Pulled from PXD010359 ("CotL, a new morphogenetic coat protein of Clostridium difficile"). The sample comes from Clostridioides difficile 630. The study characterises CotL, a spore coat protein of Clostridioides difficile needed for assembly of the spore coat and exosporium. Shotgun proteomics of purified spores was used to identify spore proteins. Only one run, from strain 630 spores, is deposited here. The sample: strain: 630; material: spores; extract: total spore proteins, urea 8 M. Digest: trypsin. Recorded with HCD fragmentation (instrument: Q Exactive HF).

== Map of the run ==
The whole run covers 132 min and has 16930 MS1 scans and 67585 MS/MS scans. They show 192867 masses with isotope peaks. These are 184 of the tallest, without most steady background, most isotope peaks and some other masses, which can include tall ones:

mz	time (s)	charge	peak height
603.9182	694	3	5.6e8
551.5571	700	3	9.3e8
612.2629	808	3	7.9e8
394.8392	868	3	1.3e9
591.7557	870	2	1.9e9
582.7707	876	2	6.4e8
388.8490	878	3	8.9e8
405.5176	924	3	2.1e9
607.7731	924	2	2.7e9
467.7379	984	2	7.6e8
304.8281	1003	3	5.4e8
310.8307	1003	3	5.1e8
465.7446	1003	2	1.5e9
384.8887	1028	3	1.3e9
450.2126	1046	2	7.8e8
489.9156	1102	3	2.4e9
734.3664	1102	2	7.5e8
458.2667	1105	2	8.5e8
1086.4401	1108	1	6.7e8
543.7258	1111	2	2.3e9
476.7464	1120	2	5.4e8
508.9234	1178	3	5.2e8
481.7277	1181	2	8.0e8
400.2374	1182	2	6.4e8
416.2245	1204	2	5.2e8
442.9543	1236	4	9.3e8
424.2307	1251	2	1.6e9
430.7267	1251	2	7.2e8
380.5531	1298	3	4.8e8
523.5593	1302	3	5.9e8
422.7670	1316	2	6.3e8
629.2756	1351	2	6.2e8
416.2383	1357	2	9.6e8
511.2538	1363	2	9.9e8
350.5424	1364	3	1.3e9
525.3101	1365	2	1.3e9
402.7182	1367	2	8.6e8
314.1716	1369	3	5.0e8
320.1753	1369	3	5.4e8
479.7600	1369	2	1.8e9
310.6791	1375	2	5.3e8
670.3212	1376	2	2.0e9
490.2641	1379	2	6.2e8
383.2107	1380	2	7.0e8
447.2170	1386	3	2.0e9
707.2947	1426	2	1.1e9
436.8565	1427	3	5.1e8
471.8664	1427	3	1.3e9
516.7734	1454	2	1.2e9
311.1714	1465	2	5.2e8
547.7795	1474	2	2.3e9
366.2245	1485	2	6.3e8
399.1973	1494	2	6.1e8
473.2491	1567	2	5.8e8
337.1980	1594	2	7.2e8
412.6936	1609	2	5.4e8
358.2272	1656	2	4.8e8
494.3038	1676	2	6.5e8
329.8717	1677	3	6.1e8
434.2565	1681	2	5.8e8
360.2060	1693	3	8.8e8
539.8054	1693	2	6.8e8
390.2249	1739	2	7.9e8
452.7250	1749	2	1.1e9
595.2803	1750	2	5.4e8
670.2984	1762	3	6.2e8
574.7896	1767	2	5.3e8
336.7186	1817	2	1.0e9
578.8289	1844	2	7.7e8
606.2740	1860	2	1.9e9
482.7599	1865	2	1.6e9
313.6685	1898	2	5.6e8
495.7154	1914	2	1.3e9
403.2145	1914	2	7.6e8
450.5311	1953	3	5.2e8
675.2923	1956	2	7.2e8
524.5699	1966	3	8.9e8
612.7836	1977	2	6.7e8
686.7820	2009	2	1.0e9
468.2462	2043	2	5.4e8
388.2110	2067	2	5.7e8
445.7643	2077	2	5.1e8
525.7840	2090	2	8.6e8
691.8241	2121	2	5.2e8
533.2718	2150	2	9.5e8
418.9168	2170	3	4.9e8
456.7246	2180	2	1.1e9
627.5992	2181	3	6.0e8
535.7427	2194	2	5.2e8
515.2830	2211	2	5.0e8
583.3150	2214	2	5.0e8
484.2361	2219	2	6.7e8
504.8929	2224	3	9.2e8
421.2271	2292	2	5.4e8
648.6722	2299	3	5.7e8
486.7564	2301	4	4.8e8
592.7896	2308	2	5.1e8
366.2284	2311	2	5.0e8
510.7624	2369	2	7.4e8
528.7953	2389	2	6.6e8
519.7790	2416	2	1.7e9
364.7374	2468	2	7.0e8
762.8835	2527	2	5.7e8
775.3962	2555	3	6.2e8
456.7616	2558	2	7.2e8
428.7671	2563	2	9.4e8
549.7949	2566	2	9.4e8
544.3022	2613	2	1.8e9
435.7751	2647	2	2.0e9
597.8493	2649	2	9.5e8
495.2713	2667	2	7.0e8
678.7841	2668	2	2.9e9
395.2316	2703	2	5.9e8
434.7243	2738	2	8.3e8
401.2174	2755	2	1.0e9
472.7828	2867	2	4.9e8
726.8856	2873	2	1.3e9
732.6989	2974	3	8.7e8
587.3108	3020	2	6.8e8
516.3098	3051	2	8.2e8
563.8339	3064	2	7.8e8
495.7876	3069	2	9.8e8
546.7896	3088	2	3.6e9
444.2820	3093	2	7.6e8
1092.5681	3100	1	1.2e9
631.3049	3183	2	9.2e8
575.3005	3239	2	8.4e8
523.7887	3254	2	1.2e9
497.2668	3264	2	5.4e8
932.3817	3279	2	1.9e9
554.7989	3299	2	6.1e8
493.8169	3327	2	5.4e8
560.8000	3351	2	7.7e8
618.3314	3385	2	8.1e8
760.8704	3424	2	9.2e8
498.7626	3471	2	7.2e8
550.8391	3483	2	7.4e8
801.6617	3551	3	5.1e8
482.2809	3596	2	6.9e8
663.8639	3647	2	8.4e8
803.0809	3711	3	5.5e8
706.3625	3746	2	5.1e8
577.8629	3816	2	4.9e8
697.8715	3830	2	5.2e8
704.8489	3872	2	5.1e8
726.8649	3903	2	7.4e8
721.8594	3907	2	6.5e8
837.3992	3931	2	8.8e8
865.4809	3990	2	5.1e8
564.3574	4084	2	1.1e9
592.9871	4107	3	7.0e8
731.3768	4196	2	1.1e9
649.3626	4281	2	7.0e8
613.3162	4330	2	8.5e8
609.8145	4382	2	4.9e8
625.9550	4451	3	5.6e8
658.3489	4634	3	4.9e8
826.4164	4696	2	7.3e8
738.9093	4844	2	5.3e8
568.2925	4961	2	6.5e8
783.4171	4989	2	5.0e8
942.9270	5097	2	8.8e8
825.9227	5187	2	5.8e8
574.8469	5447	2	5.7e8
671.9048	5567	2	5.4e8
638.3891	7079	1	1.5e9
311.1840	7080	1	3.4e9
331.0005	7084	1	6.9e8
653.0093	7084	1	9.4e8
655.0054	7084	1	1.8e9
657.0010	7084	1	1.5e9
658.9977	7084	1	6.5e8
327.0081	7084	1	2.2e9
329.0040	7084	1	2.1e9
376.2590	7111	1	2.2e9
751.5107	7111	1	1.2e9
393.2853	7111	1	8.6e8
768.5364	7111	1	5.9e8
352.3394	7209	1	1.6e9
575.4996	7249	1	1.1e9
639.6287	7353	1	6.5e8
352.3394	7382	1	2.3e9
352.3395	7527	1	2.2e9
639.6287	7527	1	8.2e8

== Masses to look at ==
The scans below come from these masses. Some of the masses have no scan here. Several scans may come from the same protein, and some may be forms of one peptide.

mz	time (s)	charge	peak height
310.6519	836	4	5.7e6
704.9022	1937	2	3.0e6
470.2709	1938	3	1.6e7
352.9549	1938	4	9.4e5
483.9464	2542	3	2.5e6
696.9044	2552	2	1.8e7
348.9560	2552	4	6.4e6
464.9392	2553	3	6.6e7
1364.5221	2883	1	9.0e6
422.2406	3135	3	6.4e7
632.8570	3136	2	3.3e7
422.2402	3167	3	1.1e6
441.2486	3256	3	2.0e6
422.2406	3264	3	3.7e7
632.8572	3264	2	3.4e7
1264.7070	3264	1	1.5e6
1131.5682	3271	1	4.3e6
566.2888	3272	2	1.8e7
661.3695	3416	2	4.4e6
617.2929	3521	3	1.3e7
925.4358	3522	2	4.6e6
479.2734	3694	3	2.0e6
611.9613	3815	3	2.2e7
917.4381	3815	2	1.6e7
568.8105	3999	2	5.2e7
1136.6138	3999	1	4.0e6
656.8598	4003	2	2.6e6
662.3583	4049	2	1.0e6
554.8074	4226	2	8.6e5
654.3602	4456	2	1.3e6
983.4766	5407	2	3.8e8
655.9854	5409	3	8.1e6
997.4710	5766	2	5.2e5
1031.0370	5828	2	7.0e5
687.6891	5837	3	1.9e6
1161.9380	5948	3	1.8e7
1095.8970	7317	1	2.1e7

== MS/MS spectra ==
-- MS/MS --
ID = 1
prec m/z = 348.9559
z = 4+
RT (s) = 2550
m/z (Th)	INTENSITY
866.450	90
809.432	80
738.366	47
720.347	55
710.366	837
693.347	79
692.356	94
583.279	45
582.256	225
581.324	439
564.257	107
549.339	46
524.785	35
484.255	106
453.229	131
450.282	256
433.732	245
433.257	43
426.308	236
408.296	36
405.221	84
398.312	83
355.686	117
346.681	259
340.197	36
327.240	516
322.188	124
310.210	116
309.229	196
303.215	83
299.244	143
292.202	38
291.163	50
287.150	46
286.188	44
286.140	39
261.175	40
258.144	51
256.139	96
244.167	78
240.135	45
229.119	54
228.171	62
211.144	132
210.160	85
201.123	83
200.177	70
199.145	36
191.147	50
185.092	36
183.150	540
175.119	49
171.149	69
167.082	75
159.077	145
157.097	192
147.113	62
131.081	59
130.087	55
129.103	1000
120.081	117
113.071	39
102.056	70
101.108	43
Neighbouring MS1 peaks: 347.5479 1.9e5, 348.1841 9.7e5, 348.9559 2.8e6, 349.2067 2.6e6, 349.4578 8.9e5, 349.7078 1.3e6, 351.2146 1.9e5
Peak labels:
147.113 y1
303.215 y2
450.282 y3
581.324 y4
291.163 y4(2+)
710.366 y5
355.686 y5(2+)
809.432 y6
405.221 y6(2+)
866.450 y7
433.732 y7(2+)
484.255 y8(2+)
228.171 b2
327.240 b3
426.308 b4
129.103 y1-18
130.087 y1-17
286.188 y2-17
433.257 y3-17
692.356 y5-18
346.681 y5-18(2+)
524.785 y9-18(2+)
210.160 b2-18
211.144 b2-17
309.229 b3-18
310.210 b3-17
408.296 b4-18
101.108 a1
200.177 a2
299.244 a3
398.312 a4
131.081 int. TG-28
157.097 int. GV
159.077 int. TG
171.149 int. VV-28
199.145 int. VV
201.123 int. VT
229.119 int. VE
240.135 int. VTG-18
258.144 int. VTG
286.140 int. GVE
564.257 int. EMFR
102.056 immonium E
120.081 immonium F
Rank 1: KVVVTGVEMFRK
Estimated probability: 0.99
Could also be: nothing close

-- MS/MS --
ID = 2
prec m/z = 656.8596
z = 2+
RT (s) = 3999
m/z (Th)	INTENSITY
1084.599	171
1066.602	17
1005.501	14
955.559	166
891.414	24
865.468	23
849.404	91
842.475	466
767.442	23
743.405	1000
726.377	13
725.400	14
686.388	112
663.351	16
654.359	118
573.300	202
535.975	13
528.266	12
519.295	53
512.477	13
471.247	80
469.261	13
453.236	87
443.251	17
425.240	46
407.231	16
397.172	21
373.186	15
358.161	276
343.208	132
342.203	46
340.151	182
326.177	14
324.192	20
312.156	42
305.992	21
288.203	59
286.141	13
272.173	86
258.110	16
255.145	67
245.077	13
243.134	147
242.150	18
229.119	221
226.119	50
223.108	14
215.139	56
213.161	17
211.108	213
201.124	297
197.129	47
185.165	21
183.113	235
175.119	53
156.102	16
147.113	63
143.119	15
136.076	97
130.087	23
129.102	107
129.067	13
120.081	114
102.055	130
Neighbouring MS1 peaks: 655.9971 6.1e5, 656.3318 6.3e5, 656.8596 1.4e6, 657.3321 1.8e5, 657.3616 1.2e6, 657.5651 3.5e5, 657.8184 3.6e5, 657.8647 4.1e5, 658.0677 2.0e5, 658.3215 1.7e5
Peak labels:
175.119 y1
272.173 y2
343.208 y3
573.300 y5
686.388 y6
743.405 y7
842.475 y8
955.559 y9
1084.599 y10
229.119 b2
358.161 b3
471.247 b4
255.145 y2-17
725.400 y7-18
726.377 y7-17
211.108 b2-18
340.151 b3-18
453.236 b4-18
102.055 a1
201.124 a2
443.251 a4
185.165 int. LV-28
197.129 int. LT-18
213.161 int. LV
215.139 int. LT
243.134 int. EL
324.192 int. VEL-18
342.203 int. VEL
Rank 1: EVELVGLTEAPR
Estimated probability: 0.99
Could also be: nothing close

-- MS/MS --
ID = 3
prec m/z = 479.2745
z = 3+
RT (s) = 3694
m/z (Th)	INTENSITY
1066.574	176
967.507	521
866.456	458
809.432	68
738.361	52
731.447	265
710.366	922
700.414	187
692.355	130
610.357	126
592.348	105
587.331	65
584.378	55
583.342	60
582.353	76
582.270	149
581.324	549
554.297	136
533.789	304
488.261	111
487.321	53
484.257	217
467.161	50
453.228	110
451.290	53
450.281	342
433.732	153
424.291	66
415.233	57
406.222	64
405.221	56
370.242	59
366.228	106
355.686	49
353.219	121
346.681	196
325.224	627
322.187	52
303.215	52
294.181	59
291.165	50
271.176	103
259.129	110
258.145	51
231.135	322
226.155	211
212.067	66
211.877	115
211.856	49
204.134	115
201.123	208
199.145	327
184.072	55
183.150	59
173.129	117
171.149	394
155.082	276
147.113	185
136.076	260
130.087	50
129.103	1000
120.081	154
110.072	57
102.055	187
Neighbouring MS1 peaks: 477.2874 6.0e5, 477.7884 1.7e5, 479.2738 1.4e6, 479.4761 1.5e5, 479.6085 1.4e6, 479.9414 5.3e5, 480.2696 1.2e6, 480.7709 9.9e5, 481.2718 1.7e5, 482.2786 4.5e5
Against scan 1, the neutral mass is about 43.01 Da heavier. Shared peaks include that scan's y4(2+), y5, y5(2+), y6, y6(2+), y7, y7(2+) and y8(2+). Moved by the same mass: scan 1's b2 to 271.176, b3 to 370.242.
Peak labels:
147.113 y1
303.215 y2
450.281 y3
581.324 y4
291.165 y4(2+)
710.366 y5
355.686 y5(2+)
809.432 y6
405.221 y6(2+)
866.456 y7
433.732 y7(2+)
967.507 y8
484.257 y8(2+)
1066.574 y9
533.789 y9(2+)
271.176 b2
370.242 b3
129.103 y1-18
130.087 y1-17
692.355 y5-18
346.681 y5-18(2+)
353.219 b3-17
226.155 b4-18(2+)
610.357 b6-17
171.149 int. VV-28
173.129 int. VT-28
199.145 int. VV
201.123 int. VT
258.145 int. VTG
102.055 immonium E
120.081 immonium F
Rank 1: (carb)-KVVVTGVEMFRK
Estimated probability: 0.80
Could also be: K(carb)VVVTGVEMFRK [0.10]

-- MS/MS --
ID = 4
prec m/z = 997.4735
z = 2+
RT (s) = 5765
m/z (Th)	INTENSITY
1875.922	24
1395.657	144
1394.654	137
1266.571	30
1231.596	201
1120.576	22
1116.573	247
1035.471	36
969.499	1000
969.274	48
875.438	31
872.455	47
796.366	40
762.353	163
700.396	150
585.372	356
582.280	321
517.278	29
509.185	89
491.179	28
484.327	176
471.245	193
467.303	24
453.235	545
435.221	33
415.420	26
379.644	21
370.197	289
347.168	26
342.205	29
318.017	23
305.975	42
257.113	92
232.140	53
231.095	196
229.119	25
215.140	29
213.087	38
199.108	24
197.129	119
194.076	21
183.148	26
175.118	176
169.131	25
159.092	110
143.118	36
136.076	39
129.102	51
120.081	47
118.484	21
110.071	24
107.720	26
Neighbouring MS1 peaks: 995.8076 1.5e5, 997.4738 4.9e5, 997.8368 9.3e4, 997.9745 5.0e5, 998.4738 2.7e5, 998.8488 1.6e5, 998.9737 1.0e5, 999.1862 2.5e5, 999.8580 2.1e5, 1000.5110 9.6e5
Peak labels:
175.118 y1
484.327 y4
585.372 y5
700.396 y6
872.455 y8
969.499 y9
1116.573 y10
1231.596 y11
1394.654 y12
762.353 y13(2+)
257.113 b2
370.197 b3
471.245 b4
467.303 y4-17
453.235 b4-18
582.280 b5-18
229.119 a2
342.205 a3
197.129 int. LT-18
199.108 int. TP
213.087 int. TE-18
215.140 int. LT
231.095 int. TE
509.185 int. TEYD
120.081 immonium F
136.076 immonium Y
1395.657 y12 isotope
Rank 1: (fo)-DLLTEYDFPGDDTPIVR
Estimated probability: 0.90
Could also be: nothing close

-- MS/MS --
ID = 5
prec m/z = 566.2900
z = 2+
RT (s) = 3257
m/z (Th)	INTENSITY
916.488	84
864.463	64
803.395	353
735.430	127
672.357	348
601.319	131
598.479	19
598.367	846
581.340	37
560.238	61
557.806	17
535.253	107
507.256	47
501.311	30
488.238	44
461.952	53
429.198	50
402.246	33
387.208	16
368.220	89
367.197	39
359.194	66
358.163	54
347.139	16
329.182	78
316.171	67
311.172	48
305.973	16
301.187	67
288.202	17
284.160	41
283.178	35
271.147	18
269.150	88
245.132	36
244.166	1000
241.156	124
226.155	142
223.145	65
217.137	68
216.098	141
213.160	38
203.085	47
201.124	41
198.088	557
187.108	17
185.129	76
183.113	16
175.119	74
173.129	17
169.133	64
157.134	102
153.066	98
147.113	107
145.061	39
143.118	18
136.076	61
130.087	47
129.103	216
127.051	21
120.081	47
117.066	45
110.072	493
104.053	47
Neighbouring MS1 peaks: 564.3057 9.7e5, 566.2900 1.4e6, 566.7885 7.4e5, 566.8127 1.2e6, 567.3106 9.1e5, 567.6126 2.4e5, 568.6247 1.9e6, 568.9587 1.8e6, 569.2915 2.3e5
Peak labels:
147.113 y1
244.166 y2
359.194 y3
488.238 y4
601.319 y5
672.357 y6
803.395 y7
916.488 y8
145.061 b2
216.098 b3
329.182 b4
129.103 y1-18
130.087 y1-17
226.155 y2-18
127.051 b2-18
198.088 b3-18
311.172 b4-18
117.066 a2
301.187 a4
157.134 int. AL-28
185.129 int. AL
203.085 int. MA
217.137 int. LM-28
245.132 int. LM
316.171 int. ALM
358.163 int. LED
387.208 int. ALMA
429.198 int. ALED
104.053 immonium M
Rank 1: GSALMALEDPK
Estimated probability: 0.99
Could also be: nothing close

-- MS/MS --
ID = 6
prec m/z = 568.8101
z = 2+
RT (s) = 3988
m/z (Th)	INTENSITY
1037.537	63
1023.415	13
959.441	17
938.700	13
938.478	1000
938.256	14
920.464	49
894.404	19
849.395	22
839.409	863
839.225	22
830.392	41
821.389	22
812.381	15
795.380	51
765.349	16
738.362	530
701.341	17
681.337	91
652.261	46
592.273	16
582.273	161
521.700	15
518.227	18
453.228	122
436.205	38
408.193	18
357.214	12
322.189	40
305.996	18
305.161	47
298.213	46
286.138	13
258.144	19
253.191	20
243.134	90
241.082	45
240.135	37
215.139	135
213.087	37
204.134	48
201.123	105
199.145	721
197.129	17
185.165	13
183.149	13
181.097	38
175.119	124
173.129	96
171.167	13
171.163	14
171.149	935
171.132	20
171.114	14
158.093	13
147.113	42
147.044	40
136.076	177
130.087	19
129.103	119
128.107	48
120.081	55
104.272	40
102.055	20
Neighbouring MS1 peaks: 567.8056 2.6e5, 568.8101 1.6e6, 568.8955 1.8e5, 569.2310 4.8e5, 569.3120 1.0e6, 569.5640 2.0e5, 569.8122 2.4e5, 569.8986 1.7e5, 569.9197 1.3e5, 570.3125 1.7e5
Peak labels:
175.119 y1
322.189 y2
453.228 y3
582.273 y4
681.337 y5
738.362 y6
839.409 y7
938.478 y8
1037.537 y9
199.145 b2
298.213 b3
158.093 y1-17
305.161 y2-17
436.205 y3-17
920.464 y8-18
171.149 a2
173.129 int. VT-28
201.123 int. VT
240.135 int. VTG-18
258.144 int. VTG
286.138 int. GVE
357.214 int. VVTG
102.055 immonium E
120.081 immonium F
Rank 1: VVVTGVEMFR
Estimated probability: 0.99
Could also be: nothing close

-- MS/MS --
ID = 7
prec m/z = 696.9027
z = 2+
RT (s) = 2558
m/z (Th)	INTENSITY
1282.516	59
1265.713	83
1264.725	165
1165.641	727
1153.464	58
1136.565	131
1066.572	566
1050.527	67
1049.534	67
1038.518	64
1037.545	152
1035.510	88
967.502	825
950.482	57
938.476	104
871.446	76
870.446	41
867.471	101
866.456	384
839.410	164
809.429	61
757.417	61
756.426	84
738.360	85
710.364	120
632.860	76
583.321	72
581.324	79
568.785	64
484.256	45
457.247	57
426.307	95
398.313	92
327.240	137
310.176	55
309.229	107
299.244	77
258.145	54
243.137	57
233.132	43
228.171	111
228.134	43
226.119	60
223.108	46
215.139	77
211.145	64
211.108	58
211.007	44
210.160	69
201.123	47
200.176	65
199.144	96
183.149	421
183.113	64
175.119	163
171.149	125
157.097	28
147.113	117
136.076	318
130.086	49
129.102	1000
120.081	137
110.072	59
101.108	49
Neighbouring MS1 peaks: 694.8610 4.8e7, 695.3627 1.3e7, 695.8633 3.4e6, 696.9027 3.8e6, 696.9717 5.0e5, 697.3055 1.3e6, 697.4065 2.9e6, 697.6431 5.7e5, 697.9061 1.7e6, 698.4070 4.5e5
Same neutral mass as scan 1, at another charge and at about the same time. The peaks in common include scan 1's b3, b4, y1, y4, y5, y6, y7 and y8(2+).
Peak labels:
147.113 y1
581.324 y4
710.364 y5
809.429 y6
866.456 y7
967.502 y8
484.256 y8(2+)
1066.572 y9
1165.641 y10
583.321 y10(2+)
632.860 y11(2+)
228.171 b2
327.240 b3
426.307 b4
129.102 y1-18
130.086 y1-17
950.482 y8-17
1049.534 y9-17
210.160 b2-18
211.145 b2-17
309.229 b3-18
101.108 a1
200.176 a2
299.244 a3
398.313 a4
157.097 int. GV
171.149 int. VV-28
183.113 int. VT-18
199.144 int. VV
201.123 int. VT
258.145 int. VTG
120.081 immonium F
Rank 1: KVVVTGVEMFRK
Estimated probability: 0.99
Could also be: nothing close

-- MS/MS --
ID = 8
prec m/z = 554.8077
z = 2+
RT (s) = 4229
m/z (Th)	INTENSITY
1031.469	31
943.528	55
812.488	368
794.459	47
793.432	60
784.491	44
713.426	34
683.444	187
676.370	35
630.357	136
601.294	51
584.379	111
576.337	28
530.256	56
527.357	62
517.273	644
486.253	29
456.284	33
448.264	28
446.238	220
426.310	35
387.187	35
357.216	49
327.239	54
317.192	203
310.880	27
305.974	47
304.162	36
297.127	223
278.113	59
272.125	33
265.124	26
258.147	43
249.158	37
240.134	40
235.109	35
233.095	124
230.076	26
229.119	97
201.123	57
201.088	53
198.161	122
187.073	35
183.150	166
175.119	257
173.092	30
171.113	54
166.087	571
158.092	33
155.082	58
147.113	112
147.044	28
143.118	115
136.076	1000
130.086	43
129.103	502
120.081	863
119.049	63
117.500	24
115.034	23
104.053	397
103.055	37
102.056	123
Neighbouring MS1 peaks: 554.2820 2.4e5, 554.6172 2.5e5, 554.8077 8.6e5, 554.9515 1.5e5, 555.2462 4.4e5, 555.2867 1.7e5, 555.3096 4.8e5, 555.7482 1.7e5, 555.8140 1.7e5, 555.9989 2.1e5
Relative to scan 7, the neutral mass is about 284.19 Da lighter. Shared peaks include scan 7's b3 and b4. Shifted by that mass: that scan's y4 to 297.127 (y2 here).
Peak labels:
166.087 y1
297.127 y2
327.239 b3
426.310 b4
527.357 b5
584.379 b6
683.444 b7
812.488 b8
943.528 b9
784.491 a8
240.134 int. VTG-18
258.147 int. VTG
357.216 int. VVTG
387.187 int. TGVE
102.056 immonium E
104.053 immonium M
120.081 immonium F
Rank 1: KVVVTGVEMF
Estimated probability: 0.99
Could also be: nothing close

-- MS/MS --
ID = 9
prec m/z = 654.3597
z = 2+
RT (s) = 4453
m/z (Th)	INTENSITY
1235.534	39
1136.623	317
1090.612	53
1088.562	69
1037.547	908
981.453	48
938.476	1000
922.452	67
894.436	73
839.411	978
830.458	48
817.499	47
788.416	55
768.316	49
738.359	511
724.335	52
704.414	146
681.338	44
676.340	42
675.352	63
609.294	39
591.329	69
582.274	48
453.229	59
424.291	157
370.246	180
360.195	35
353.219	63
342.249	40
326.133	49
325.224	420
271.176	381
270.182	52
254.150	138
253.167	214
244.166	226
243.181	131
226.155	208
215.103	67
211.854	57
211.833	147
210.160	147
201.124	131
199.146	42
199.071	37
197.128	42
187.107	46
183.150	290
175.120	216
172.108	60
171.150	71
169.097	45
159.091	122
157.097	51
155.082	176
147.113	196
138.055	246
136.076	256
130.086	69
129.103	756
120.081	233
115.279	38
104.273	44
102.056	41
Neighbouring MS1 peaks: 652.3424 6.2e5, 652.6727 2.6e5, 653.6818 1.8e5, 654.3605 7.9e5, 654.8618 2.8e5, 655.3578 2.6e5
Against scan 6, the neutral mass is about 171.10 Da heavier. The peaks in common include scan 6's y1, y3, y4, y5, y6, y7, y8 and y9. Moved by the same mass: scan 6's b2 to 370.246 (b3 here).
Peak labels:
175.120 y1
453.229 y3
582.274 y4
681.338 y5
738.359 y6
839.411 y7
938.476 y8
1037.547 y9
1136.623 y10
172.108 b1
271.176 b2
370.246 b3
253.167 b2-18
254.150 b2-17
353.219 b3-17
243.181 a2
342.249 a3
129.103 int. GV-28
157.097 int. GV
171.150 int. VV-28
199.146 int. VV
201.124 int. VT
102.056 immonium E
120.081 immonium F
Rank 1: (carb)-KVVVTGVEMFR
Estimated probability: 0.80
Could also be: K(carb)VVVTGVEMFR [0.05]

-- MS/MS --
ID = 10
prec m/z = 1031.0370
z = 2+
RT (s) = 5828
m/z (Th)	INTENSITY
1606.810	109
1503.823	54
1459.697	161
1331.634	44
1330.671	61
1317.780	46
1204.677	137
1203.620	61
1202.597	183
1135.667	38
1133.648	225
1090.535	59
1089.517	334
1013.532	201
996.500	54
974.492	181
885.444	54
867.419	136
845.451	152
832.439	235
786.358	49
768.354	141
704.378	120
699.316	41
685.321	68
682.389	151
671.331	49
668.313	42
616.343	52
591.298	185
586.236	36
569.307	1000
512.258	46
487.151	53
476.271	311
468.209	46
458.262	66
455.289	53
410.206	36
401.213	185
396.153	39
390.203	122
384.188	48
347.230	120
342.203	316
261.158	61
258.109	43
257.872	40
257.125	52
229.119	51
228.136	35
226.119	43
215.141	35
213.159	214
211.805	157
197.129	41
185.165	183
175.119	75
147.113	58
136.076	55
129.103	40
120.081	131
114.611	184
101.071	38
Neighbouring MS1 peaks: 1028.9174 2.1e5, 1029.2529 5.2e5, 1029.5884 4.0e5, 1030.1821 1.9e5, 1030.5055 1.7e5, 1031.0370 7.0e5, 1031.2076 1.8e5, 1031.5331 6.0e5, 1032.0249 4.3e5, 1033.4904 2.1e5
Peak labels:
175.119 y1
401.213 y3
569.307 y5
682.389 y6
845.451 y7
974.492 y8
1089.517 y9
1202.597 y10
1330.671 y11
1459.697 y12
213.159 b2
342.203 b3
455.289 b4
384.188 y3-17
185.165 a2
229.119 int. VE
258.109 int. EQ
261.158 int. LF
390.203 int. ELF
101.071 immonium Q
120.081 immonium F
136.076 immonium Y
Rank 1: IVELFEQIDEYIPAPER
Estimated probability: 0.90
Could also be: nothing close

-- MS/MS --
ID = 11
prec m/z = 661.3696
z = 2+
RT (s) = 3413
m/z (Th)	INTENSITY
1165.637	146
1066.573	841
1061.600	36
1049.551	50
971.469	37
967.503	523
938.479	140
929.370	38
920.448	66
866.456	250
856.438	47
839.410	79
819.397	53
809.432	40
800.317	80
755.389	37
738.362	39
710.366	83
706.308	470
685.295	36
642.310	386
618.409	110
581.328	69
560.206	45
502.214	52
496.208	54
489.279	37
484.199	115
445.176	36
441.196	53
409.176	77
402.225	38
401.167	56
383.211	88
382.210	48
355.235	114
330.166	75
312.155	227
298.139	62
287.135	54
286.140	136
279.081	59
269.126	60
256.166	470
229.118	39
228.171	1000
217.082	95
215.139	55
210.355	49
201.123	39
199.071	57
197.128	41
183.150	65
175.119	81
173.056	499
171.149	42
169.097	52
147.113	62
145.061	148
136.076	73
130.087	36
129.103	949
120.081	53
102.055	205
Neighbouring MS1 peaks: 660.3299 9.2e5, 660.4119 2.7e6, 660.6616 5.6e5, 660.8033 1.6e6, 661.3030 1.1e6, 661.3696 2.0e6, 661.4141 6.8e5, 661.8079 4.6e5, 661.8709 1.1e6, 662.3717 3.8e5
Against scan 7, this peptide measures about 71.07 Da lighter. Shared peaks include scan 7's y1, y4, y5, y6, y7, y8, y9 and y10. Moved by the same mass: that scan's b3 to 256.166 (b2 here), b4 to 355.235 (b3 here).
Peak labels:
147.113 y1
581.328 y4
710.366 y5
809.432 y6
866.456 y7
967.503 y8
1066.573 y9
1165.637 y10
256.166 b2
355.235 b3
130.087 y1-17
1049.551 y9-17
129.103 a1
228.171 a2
201.123 int. VT
229.118 int. VE
286.140 int. GVE
102.055 immonium E
120.081 immonium F
Rank 1: (cam)-VVVTGVEMFRK
Estimated probability: 0.70
Could also be: nothing close

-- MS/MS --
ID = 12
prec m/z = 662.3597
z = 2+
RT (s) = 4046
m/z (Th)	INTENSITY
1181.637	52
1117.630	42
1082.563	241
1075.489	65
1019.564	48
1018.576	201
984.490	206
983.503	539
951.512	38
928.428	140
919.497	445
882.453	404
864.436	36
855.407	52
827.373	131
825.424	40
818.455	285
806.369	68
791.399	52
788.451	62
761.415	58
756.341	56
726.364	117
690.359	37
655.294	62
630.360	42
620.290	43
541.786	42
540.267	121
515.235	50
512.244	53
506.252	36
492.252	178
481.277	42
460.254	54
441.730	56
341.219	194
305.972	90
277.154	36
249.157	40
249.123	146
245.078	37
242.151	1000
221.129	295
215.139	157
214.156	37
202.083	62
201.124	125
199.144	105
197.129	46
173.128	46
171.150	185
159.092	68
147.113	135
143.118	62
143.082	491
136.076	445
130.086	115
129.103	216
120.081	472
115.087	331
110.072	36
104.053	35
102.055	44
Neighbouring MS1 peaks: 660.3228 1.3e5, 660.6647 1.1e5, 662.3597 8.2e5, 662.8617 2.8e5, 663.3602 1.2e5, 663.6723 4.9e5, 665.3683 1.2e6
Peak labels:
147.113 y1
726.364 y5
825.424 y6
882.453 y7
441.730 y7(2+)
983.503 y8
492.252 y8(2+)
1082.563 y9
541.786 y9(2+)
1181.637 y10
143.082 b1
242.151 b2
341.219 b3
129.103 y1-18
130.086 y1-17
818.455 y7-64
864.436 y7-18
919.497 y8-64
460.254 y8-64(2+)
1018.576 y9-64
481.277 b5-18
115.087 a1
214.156 a2
630.360 precursor-64(2+)
171.150 int. VV-28
173.128 int. VT-28
199.144 int. VV
201.124 int. VT
102.055 immonium E
104.053 immonium M
120.081 immonium F
Rank 1: (carb)-VVVTGVEM(ox)FRK
Estimated probability: 0.90
Could also be: nothing close

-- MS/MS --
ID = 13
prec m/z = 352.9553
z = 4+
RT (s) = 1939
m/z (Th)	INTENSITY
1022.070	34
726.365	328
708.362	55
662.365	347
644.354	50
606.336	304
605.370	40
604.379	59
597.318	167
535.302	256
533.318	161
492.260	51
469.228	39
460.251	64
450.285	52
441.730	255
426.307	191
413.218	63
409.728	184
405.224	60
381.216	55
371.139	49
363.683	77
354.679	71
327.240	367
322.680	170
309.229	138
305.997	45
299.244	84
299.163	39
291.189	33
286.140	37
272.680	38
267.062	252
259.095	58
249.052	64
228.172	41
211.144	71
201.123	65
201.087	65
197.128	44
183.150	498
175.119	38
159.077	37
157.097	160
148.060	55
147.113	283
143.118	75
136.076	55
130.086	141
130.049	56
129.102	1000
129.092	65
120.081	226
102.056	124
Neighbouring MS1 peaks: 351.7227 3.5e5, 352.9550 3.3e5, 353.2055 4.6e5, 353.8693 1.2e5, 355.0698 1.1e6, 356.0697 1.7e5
Relative to scan 1, this peptide measures about 16.00 Da heavier. Shared peaks include that scan's b2, b3, b4, y1 and y3. Shifted by that mass, divided by the ion's charge: that scan's y4 to 597.318, y4(2+) to 299.163, y5 to 726.365, y5(2+) to 363.683, y6(2+) to 413.218.
Peak labels:
147.113 y1
450.285 y3
597.318 y4
299.163 y4(2+)
726.365 y5
363.683 y5(2+)
413.218 y6(2+)
441.730 y7(2+)
492.260 y8(2+)
228.172 b2
327.240 b3
426.307 b4
129.102 y1-18
130.086 y1-17
533.318 y4-64
662.365 y5-64
708.362 y5-18
354.679 y5-18(2+)
409.728 y7-64(2+)
460.251 y8-64(2+)
211.144 b2-17
309.229 b3-18
299.244 a3
286.140 int. GVE
102.056 immonium E
120.081 immonium F
Rank 1: KVVVTGVEM(ox)FRK
Estimated probability: 0.99
Could also be: nothing close

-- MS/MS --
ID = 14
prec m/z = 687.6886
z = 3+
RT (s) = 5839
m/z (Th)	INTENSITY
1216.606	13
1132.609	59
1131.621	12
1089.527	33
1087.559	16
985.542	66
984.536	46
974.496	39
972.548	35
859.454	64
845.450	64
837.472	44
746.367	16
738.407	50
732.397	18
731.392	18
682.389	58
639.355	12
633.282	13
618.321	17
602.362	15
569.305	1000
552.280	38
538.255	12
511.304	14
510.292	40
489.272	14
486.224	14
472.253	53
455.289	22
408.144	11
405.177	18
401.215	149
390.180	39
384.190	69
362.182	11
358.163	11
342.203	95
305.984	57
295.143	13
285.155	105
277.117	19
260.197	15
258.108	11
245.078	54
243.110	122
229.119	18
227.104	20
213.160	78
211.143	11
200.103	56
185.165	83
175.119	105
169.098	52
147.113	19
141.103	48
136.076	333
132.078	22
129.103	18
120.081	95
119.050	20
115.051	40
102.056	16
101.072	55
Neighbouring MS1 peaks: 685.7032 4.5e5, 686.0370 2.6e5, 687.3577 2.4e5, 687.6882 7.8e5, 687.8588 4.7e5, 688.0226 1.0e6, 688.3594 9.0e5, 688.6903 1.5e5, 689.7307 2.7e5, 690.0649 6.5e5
Same neutral mass as scan 10, in a different charge state and at about the same time. Recurring here: scan 10's b4, y1, y3, y5, y6, y7, y8 and y9.
Peak labels:
175.119 y1
401.215 y3
472.253 y4
569.305 y5
285.155 y5(2+)
682.389 y6
845.450 y7
974.496 y8
1089.527 y9
213.160 b2
342.203 b3
455.289 b4
602.362 b5
731.392 b6
859.454 b7
972.548 b8
1087.559 b9
1216.606 b10
384.190 y3-17
552.280 y5-17
185.165 a2
141.103 int. PA-28
169.098 int. PA
211.143 int. IP
227.104 int. PE
229.119 int. VE
245.078 int. DE
258.108 int. EQ
277.117 int. FE
358.163 int. IDE
405.177 int. FEQ
408.144 int. DEY
489.272 int. VELF
101.072 immonium Q
102.056 immonium E
120.081 immonium F
136.076 immonium Y
Rank 1: IVELFEQIDEYIPAPER
Estimated probability: 0.99
Could also be: nothing close

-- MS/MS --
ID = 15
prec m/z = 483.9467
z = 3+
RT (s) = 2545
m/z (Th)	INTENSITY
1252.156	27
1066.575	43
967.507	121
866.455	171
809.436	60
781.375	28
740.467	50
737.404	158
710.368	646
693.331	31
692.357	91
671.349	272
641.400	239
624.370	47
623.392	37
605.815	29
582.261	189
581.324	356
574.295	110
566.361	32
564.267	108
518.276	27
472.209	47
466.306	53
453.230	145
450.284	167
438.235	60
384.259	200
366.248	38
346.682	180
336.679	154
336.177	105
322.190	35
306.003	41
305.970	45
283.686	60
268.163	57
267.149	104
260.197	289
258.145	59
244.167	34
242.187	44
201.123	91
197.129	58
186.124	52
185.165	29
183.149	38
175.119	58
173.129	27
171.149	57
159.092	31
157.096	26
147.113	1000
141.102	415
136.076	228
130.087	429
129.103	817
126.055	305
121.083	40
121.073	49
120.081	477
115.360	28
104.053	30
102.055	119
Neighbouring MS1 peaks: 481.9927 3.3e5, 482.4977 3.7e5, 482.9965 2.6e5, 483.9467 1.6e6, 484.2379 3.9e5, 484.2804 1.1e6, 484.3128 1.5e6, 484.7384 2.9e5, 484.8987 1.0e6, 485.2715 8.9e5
Compared with scan 1, this peptide measures about 57.02 Da heavier. Shared peaks include scan 1's y1, y3, y4, y5, y6 and y7. Moved by the same mass: scan 1's b3 to 384.259.
Peak labels:
147.113 y1
450.284 y3
581.324 y4
710.368 y5
809.436 y6
866.455 y7
967.507 y8
1066.575 y9
186.124 b1
384.259 b3
641.400 b6
740.467 b7
129.103 y1-18
130.087 y1-17
692.357 y5-18
346.682 y5-18(2+)
268.163 b2-17
366.248 b3-18
466.306 b4-17
566.361 b5-18
283.686 b5-18(2+)
623.392 b6-18
624.370 b6-17
157.096 int. GV
173.129 int. VT-28
201.123 int. VT
258.145 int. VTG
102.055 immonium E
104.053 immonium M
120.081 immonium F
121.083 immonium F isotope
Rank 1: (cam)-KVVVTGVEMFRK
Estimated probability: 0.80
Could also be: K(cam)VVVTGVEMFRK [0.10]

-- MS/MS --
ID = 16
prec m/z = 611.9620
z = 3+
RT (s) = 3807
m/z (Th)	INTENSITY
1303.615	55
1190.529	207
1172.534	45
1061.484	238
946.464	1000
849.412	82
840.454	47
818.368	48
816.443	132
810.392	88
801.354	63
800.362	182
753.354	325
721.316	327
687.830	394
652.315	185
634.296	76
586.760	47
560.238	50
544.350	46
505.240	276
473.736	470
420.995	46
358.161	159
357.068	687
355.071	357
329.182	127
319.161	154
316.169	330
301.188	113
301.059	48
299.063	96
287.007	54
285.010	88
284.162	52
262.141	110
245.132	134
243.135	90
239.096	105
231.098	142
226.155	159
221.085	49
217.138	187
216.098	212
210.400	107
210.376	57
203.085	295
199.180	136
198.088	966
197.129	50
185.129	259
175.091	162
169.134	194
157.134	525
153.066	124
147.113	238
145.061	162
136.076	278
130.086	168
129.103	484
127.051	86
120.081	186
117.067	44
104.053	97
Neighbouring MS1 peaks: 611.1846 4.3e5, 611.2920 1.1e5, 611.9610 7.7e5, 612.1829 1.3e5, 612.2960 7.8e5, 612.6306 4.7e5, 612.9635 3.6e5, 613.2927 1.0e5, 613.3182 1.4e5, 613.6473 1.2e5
Compared with scan 5, the neutral mass is about 702.30 Da heavier. Shared peaks include that scan's b2, b3, b4 and y1. Moved by the same mass: scan 5's y2 to 946.464 (y8 here), y3 to 1061.484 (y9 here), y4 to 1190.529 (y10 here), y5 to 1303.615 (y11 here).
Peak labels:
147.113 y1
262.141 y2
319.161 y3
505.240 y4
721.316 y6
849.412 y7
946.464 y8
473.736 y8(2+)
1061.484 y9
1190.529 y10
1303.615 y11
652.315 y11(2+)
687.830 y12(2+)
753.354 y13(2+)
145.061 b2
216.098 b3
329.182 b4
129.103 y1-18
130.086 y1-17
1172.534 y10-18
586.760 y10-18(2+)
127.051 b2-18
198.088 b3-18
117.067 a2
301.188 a4
157.134 int. AL-28
175.091 int. MA-28
185.129 int. AL
203.085 int. MA
217.138 int. LM-28
226.155 int. PK
243.135 int. LE
245.132 int. LM
316.169 int. ALM
358.161 int. LED
104.053 immonium M
Rank 1: GSALMALEDPKSEWGDK
Estimated probability: 0.99
Could also be: nothing close

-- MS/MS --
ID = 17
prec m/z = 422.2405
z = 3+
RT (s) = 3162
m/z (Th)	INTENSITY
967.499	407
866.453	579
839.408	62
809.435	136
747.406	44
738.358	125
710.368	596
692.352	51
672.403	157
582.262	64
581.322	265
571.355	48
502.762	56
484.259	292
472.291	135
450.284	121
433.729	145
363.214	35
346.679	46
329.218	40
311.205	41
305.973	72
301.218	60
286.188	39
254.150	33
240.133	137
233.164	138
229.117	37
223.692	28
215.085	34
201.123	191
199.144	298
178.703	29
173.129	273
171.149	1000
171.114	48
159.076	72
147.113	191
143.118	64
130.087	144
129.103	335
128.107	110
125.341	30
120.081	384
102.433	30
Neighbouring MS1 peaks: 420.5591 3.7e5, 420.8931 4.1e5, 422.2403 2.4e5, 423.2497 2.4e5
Against scan 7, the neutral mass is about 128.09 Da lighter. Recurring here: scan 7's y1, y4, y5, y6, y7, y8 and y8(2+). Shifted by that mass: that scan's b3 to 199.144 (b2 here).
Peak labels:
147.113 y1
450.284 y3
581.322 y4
710.368 y5
809.435 y6
866.453 y7
433.729 y7(2+)
967.499 y8
484.259 y8(2+)
199.144 b2
129.103 y1-18
130.087 y1-17
286.188 y2-17
692.352 y5-18
346.679 y5-18(2+)
171.149 a2
159.076 int. TG
173.129 int. VT-28
201.123 int. VT
229.117 int. VE
120.081 immonium F
Rank 1: VVVTGVEMFRK
Estimated probability: 0.99
Could also be: nothing close

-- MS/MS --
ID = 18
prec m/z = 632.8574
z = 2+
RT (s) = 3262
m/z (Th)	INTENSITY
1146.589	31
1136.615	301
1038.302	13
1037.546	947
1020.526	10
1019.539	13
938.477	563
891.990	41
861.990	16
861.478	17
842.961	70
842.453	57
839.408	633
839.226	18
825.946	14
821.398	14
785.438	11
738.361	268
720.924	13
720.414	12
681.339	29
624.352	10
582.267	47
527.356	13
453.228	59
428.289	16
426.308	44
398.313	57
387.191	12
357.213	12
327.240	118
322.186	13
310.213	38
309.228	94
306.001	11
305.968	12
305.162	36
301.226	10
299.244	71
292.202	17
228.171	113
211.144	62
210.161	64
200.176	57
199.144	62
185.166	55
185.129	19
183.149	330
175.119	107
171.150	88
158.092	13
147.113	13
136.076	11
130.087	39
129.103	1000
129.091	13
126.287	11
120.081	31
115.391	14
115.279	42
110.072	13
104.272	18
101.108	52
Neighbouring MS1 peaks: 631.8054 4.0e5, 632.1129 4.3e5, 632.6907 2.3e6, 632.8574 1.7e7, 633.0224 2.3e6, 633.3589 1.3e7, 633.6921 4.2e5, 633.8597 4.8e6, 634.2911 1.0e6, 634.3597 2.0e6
Against scan 7, the neutral mass is about 128.09 Da lighter. Shared peaks include that scan's b2, b3 and b4. Shifted by that mass: that scan's y4 to 453.228 (y3 here), y5 to 582.267 (y4 here), y6 to 681.339 (y5 here), y7 to 738.361 (y6 here), y8 to 839.408 (y7 here).
Peak labels:
175.119 y1
322.186 y2
453.228 y3
582.267 y4
681.339 y5
738.361 y6
839.408 y7
938.477 y8
1037.546 y9
1136.615 y10
228.171 b2
327.240 b3
426.308 b4
527.356 b5
158.092 y1-17
305.162 y2-17
821.398 y7-18
1019.539 y9-18
1020.526 y9-17
210.161 b2-18
211.144 b2-17
309.228 b3-18
310.213 b3-17
101.108 a1
200.176 a2
299.244 a3
398.313 a4
171.150 int. VV-28
199.144 int. VV
357.213 int. VVTG
387.191 int. TGVE
120.081 immonium F
Rank 1: KVVVTGVEMFR
Estimated probability: 0.99
Could also be: nothing close

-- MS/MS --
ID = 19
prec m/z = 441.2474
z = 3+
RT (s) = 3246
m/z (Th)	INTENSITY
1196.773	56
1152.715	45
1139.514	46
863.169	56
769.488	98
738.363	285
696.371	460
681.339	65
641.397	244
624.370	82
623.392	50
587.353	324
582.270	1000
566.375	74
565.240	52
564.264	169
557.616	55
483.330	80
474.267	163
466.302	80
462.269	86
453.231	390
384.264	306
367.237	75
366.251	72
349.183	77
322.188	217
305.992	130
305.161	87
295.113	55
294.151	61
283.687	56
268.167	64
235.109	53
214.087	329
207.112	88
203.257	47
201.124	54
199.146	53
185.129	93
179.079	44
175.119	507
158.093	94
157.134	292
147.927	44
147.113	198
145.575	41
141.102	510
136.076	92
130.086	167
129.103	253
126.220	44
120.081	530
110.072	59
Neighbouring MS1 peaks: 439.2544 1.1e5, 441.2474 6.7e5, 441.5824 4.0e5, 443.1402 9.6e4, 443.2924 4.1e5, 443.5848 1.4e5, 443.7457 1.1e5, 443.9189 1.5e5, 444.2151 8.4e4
Compared with scan 18, the neutral mass is about 57.02 Da heavier. Shared peaks include that scan's y1, y2, y3, y4, y5 and y6. Moved by the same mass: that scan's b3 to 384.264, b4 to 483.330.
Peak labels:
175.119 y1
322.188 y2
453.231 y3
582.270 y4
681.339 y5
738.363 y6
384.264 b3
483.330 b4
641.397 b6
158.093 y1-17
305.161 y2-17
564.264 y4-18
565.240 y4-17
268.167 b2-17
366.251 b3-18
367.237 b3-17
466.302 b4-17
283.687 b5-18(2+)
623.392 b6-18
624.370 b6-17
199.146 int. VV
201.124 int. VT
120.081 immonium F
Rank 1: (cam)-KVVVTGVEMFR
Estimated probability: 0.60
Could also be: nothing close

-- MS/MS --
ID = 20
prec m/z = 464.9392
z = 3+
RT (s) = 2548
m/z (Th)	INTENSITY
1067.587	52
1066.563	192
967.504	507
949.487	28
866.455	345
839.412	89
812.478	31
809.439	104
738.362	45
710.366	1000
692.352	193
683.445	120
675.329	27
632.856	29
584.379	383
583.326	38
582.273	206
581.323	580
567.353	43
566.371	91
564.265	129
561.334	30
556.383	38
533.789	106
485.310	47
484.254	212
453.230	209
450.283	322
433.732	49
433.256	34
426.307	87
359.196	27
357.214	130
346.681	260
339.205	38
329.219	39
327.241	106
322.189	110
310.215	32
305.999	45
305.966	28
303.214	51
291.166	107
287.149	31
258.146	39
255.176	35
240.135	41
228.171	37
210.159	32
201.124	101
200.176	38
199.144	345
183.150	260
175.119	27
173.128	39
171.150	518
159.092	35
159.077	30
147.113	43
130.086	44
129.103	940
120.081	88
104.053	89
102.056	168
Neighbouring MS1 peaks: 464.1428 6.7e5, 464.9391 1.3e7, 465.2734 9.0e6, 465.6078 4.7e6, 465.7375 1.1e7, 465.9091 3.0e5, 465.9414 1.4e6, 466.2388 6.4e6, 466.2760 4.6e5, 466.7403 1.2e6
Same neutral mass as scan 1, in a different charge state and at about the same time. Recurring here: that scan's y3, y4, y4(2+), y5, y6, y7, y7(2+) and y8(2+).
Peak labels:
147.113 y1
303.214 y2
450.283 y3
581.323 y4
291.166 y4(2+)
710.366 y5
809.439 y6
866.455 y7
433.732 y7(2+)
967.504 y8
484.254 y8(2+)
1066.563 y9
533.789 y9(2+)
583.326 y10(2+)
632.856 y11(2+)
228.171 b2
327.241 b3
426.307 b4
584.379 b6
683.445 b7
812.478 b8
129.103 y1-18
130.086 y1-17
433.256 y3-17
692.352 y5-18
346.681 y5-18(2+)
949.487 y8-18
210.159 b2-18
310.215 b3-17
255.176 b5-18(2+)
566.371 b6-18
567.353 b6-17
200.176 a2
556.383 a6
159.077 int. TG
171.150 int. VV-28
173.128 int. VT-28
199.144 int. VV
201.124 int. VT
240.135 int. VTG-18
258.146 int. VTG
357.214 int. VVTG
102.056 immonium E
104.053 immonium M
120.081 immonium F
Rank 1: KVVVTGVEMFRK
Estimated probability: 0.99
Could also be: nothing close

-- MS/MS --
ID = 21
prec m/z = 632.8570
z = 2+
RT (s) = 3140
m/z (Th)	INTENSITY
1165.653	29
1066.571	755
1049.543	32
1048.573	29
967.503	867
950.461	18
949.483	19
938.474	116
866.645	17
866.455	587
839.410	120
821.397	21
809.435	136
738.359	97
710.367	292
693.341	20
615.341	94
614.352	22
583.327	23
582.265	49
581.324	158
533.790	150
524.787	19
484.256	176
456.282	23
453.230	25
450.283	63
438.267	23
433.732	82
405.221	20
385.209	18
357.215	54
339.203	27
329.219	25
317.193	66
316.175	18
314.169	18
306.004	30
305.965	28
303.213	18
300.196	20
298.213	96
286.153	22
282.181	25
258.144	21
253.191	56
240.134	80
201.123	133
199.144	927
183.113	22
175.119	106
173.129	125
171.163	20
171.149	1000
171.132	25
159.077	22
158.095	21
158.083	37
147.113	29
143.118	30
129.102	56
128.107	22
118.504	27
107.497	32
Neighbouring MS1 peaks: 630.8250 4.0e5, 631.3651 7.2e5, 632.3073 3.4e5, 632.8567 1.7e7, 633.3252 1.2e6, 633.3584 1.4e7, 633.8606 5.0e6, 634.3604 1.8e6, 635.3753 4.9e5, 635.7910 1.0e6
The same neutral mass as scan 17, at another charge and at about the same time. Shared peaks include scan 17's y3, y4, y5, y6, y7, y7(2+), y8 and y8(2+).
Peak labels:
147.113 y1
303.213 y2
450.283 y3
581.324 y4
710.367 y5
809.435 y6
405.221 y6(2+)
866.455 y7
433.732 y7(2+)
967.503 y8
484.256 y8(2+)
1066.571 y9
533.790 y9(2+)
583.327 y10(2+)
199.144 b2
298.213 b3
456.282 b5
129.102 y1-18
693.341 y5-17
1049.543 y9-17
524.787 y9-18(2+)
438.267 b5-18
171.149 a2
159.077 int. TG
173.129 int. VT-28
183.113 int. VT-18
201.123 int. VT
240.134 int. VTG-18
258.144 int. VTG
357.215 int. VVTG
Rank 1: VVVTGVEMFRK
Estimated probability: 0.99
Could also be: nothing close

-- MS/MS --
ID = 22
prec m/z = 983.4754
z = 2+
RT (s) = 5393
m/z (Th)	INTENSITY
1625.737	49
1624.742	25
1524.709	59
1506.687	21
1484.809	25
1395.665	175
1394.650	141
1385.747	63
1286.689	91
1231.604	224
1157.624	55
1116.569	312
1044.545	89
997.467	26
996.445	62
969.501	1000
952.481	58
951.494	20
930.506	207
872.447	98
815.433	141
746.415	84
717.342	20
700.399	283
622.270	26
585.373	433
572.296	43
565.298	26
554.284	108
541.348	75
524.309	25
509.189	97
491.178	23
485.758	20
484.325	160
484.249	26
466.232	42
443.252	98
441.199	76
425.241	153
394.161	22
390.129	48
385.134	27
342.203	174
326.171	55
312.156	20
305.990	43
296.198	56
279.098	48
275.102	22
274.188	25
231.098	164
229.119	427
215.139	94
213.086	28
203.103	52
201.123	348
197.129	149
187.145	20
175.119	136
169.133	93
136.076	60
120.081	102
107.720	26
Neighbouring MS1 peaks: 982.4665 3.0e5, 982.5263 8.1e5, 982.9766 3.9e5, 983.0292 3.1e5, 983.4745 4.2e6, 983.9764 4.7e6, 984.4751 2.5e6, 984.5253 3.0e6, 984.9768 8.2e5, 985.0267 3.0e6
Compared with scan 4, the neutral mass is about 28.00 Da lighter. The peaks in common include that scan's y4, y5, y6, y8, y9, y10, y11 and y12. Moved by the same mass: that scan's b2 to 229.119, b3 to 342.203, b4 to 443.252.
Peak labels:
175.119 y1
274.188 y2
484.325 y4
585.373 y5
700.399 y6
815.433 y7
872.447 y8
969.501 y9
1116.569 y10
1231.604 y11
1394.650 y12
1624.742 y14
229.119 b2
342.203 b3
443.252 b4
572.296 b5
951.494 y9-18
952.481 y9-17
1506.687 y13-17
425.241 b4-18
554.284 b5-18
717.342 b6-18
201.123 a2
187.145 int. LT-28
197.129 int. LT-18
203.103 int. TE-28
213.086 int. TE-18
215.139 int. LT
231.098 int. TE
279.098 int. YD
385.134 int. PGDD
394.161 int. TEY
509.189 int. TEYD
120.081 immonium F
136.076 immonium Y
1395.665 y12 isotope
1625.737 y14 isotope
Rank 1: DLLTEYDFPGDDTPIVR
Estimated probability: 0.99
Could also be: nothing close

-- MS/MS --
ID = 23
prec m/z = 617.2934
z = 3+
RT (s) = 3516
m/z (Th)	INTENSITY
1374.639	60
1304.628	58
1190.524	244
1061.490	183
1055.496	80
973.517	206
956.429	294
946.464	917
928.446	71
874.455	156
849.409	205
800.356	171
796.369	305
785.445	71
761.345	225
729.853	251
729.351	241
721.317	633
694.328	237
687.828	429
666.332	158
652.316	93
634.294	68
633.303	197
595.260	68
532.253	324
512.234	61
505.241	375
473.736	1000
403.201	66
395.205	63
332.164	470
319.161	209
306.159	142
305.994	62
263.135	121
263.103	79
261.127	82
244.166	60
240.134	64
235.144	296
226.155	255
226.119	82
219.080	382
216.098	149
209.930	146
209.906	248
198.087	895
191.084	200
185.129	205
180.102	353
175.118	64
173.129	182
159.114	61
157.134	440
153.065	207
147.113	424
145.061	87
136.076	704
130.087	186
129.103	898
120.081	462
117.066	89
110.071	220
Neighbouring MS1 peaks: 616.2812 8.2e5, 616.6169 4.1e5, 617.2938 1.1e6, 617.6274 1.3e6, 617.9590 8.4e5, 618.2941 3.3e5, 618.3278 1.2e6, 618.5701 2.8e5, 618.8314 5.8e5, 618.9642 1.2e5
Compared with scan 16, the neutral mass is about 15.99 Da heavier. Recurring here: scan 16's y6, y7, y8, y8(2+), y9, y10, y11(2+) and y12(2+). Shifted by that mass, divided by the ion's charge: scan 16's y13(2+) to 761.345.
Peak labels:
147.113 y1
319.161 y3
505.241 y4
634.294 y5
721.317 y6
849.409 y7
946.464 y8
473.736 y8(2+)
1061.490 y9
1190.524 y10
652.316 y11(2+)
1374.639 y12
687.828 y12(2+)
761.345 y13(2+)
145.061 b2
216.098 b3
129.103 y1-18
130.087 y1-17
928.446 y8-18
729.351 y13-64(2+)
198.087 b3-18
117.066 a2
157.134 int. AL-28
185.129 int. AL
191.084 int. M(ox)A-28
219.080 int. M(ox)A
226.155 int. PK
261.127 int. LM(ox)
332.164 int. ALM(ox)
403.201 int. ALM(ox)A
729.853 y13-64(2+) isotope
Rank 1: GSALM(ox)ALEDPKSEWGDK
Estimated probability: 0.99
Could also be: nothing close

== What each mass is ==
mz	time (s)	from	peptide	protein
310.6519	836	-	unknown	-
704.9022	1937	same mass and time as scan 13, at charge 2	KVVVTGVEM(ox)FRK	tuf1
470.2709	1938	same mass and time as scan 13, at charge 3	KVVVTGVEM(ox)FRK	tuf1
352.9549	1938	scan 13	KVVVTGVEM(ox)FRK	tuf1
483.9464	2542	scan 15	(cam)-KVVVTGVEMFRK (site uncertain)	tuf1
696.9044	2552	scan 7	KVVVTGVEMFRK	tuf1
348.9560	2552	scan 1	KVVVTGVEMFRK	tuf1
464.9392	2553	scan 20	KVVVTGVEMFRK	tuf1
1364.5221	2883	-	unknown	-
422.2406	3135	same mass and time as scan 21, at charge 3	VVVTGVEMFRK	tuf1
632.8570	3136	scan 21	VVVTGVEMFRK	tuf1
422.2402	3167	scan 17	VVVTGVEMFRK	tuf1
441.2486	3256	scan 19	(cam)-KVVVTGVEMFR (uncertain)	tuf1, if the peptide is right
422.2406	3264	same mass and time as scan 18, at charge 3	KVVVTGVEMFR	tuf1
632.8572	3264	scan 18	KVVVTGVEMFR	tuf1
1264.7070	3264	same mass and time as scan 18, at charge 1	KVVVTGVEMFR	tuf1
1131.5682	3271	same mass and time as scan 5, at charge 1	GSALMALEDPK	tuf1
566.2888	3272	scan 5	GSALMALEDPK	tuf1
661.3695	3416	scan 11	(cam)-VVVTGVEMFRK (uncertain)	tuf1, if the peptide is right
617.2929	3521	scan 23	GSALM(ox)ALEDPKSEWGDK	tuf1
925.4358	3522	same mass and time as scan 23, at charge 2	GSALM(ox)ALEDPKSEWGDK	tuf1
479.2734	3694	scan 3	(carb)-KVVVTGVEMFRK (site uncertain)	tuf1
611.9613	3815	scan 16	GSALMALEDPKSEWGDK	tuf1
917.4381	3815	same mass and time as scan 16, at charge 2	GSALMALEDPKSEWGDK	tuf1
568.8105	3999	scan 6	VVVTGVEMFR	tuf1
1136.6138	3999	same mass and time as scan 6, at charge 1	VVVTGVEMFR	tuf1
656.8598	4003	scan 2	EVELVGLTEAPR	tuf1
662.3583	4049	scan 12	(carb)-VVVTGVEM(ox)FRK	tuf1
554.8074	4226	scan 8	KVVVTGVEMF	tuf1
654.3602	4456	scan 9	(carb)-KVVVTGVEMFR (site uncertain)	tuf1
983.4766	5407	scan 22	DLLTEYDFPGDDTPIVR	tuf1
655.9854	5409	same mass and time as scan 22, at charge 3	DLLTEYDFPGDDTPIVR	tuf1
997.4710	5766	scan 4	(fo)-DLLTEYDFPGDDTPIVR	tuf1
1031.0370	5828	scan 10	IVELFEQIDEYIPAPER	tuf1
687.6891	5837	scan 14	IVELFEQIDEYIPAPER	tuf1
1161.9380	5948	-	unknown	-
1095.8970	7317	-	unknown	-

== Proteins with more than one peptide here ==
- Scans 1, 2, 3, 4, 5, 6, 7, 8, 9, 10, 12, 13, 14, 15, 16, 17, 18, 20, 21, 22 and 23: 10 peptides of Elongation factor Tu (tuf1, Q18CE4). These scans cover residues 157-207 and 244-267 of its 397 residues. Scans 11 and 19 may belong here too.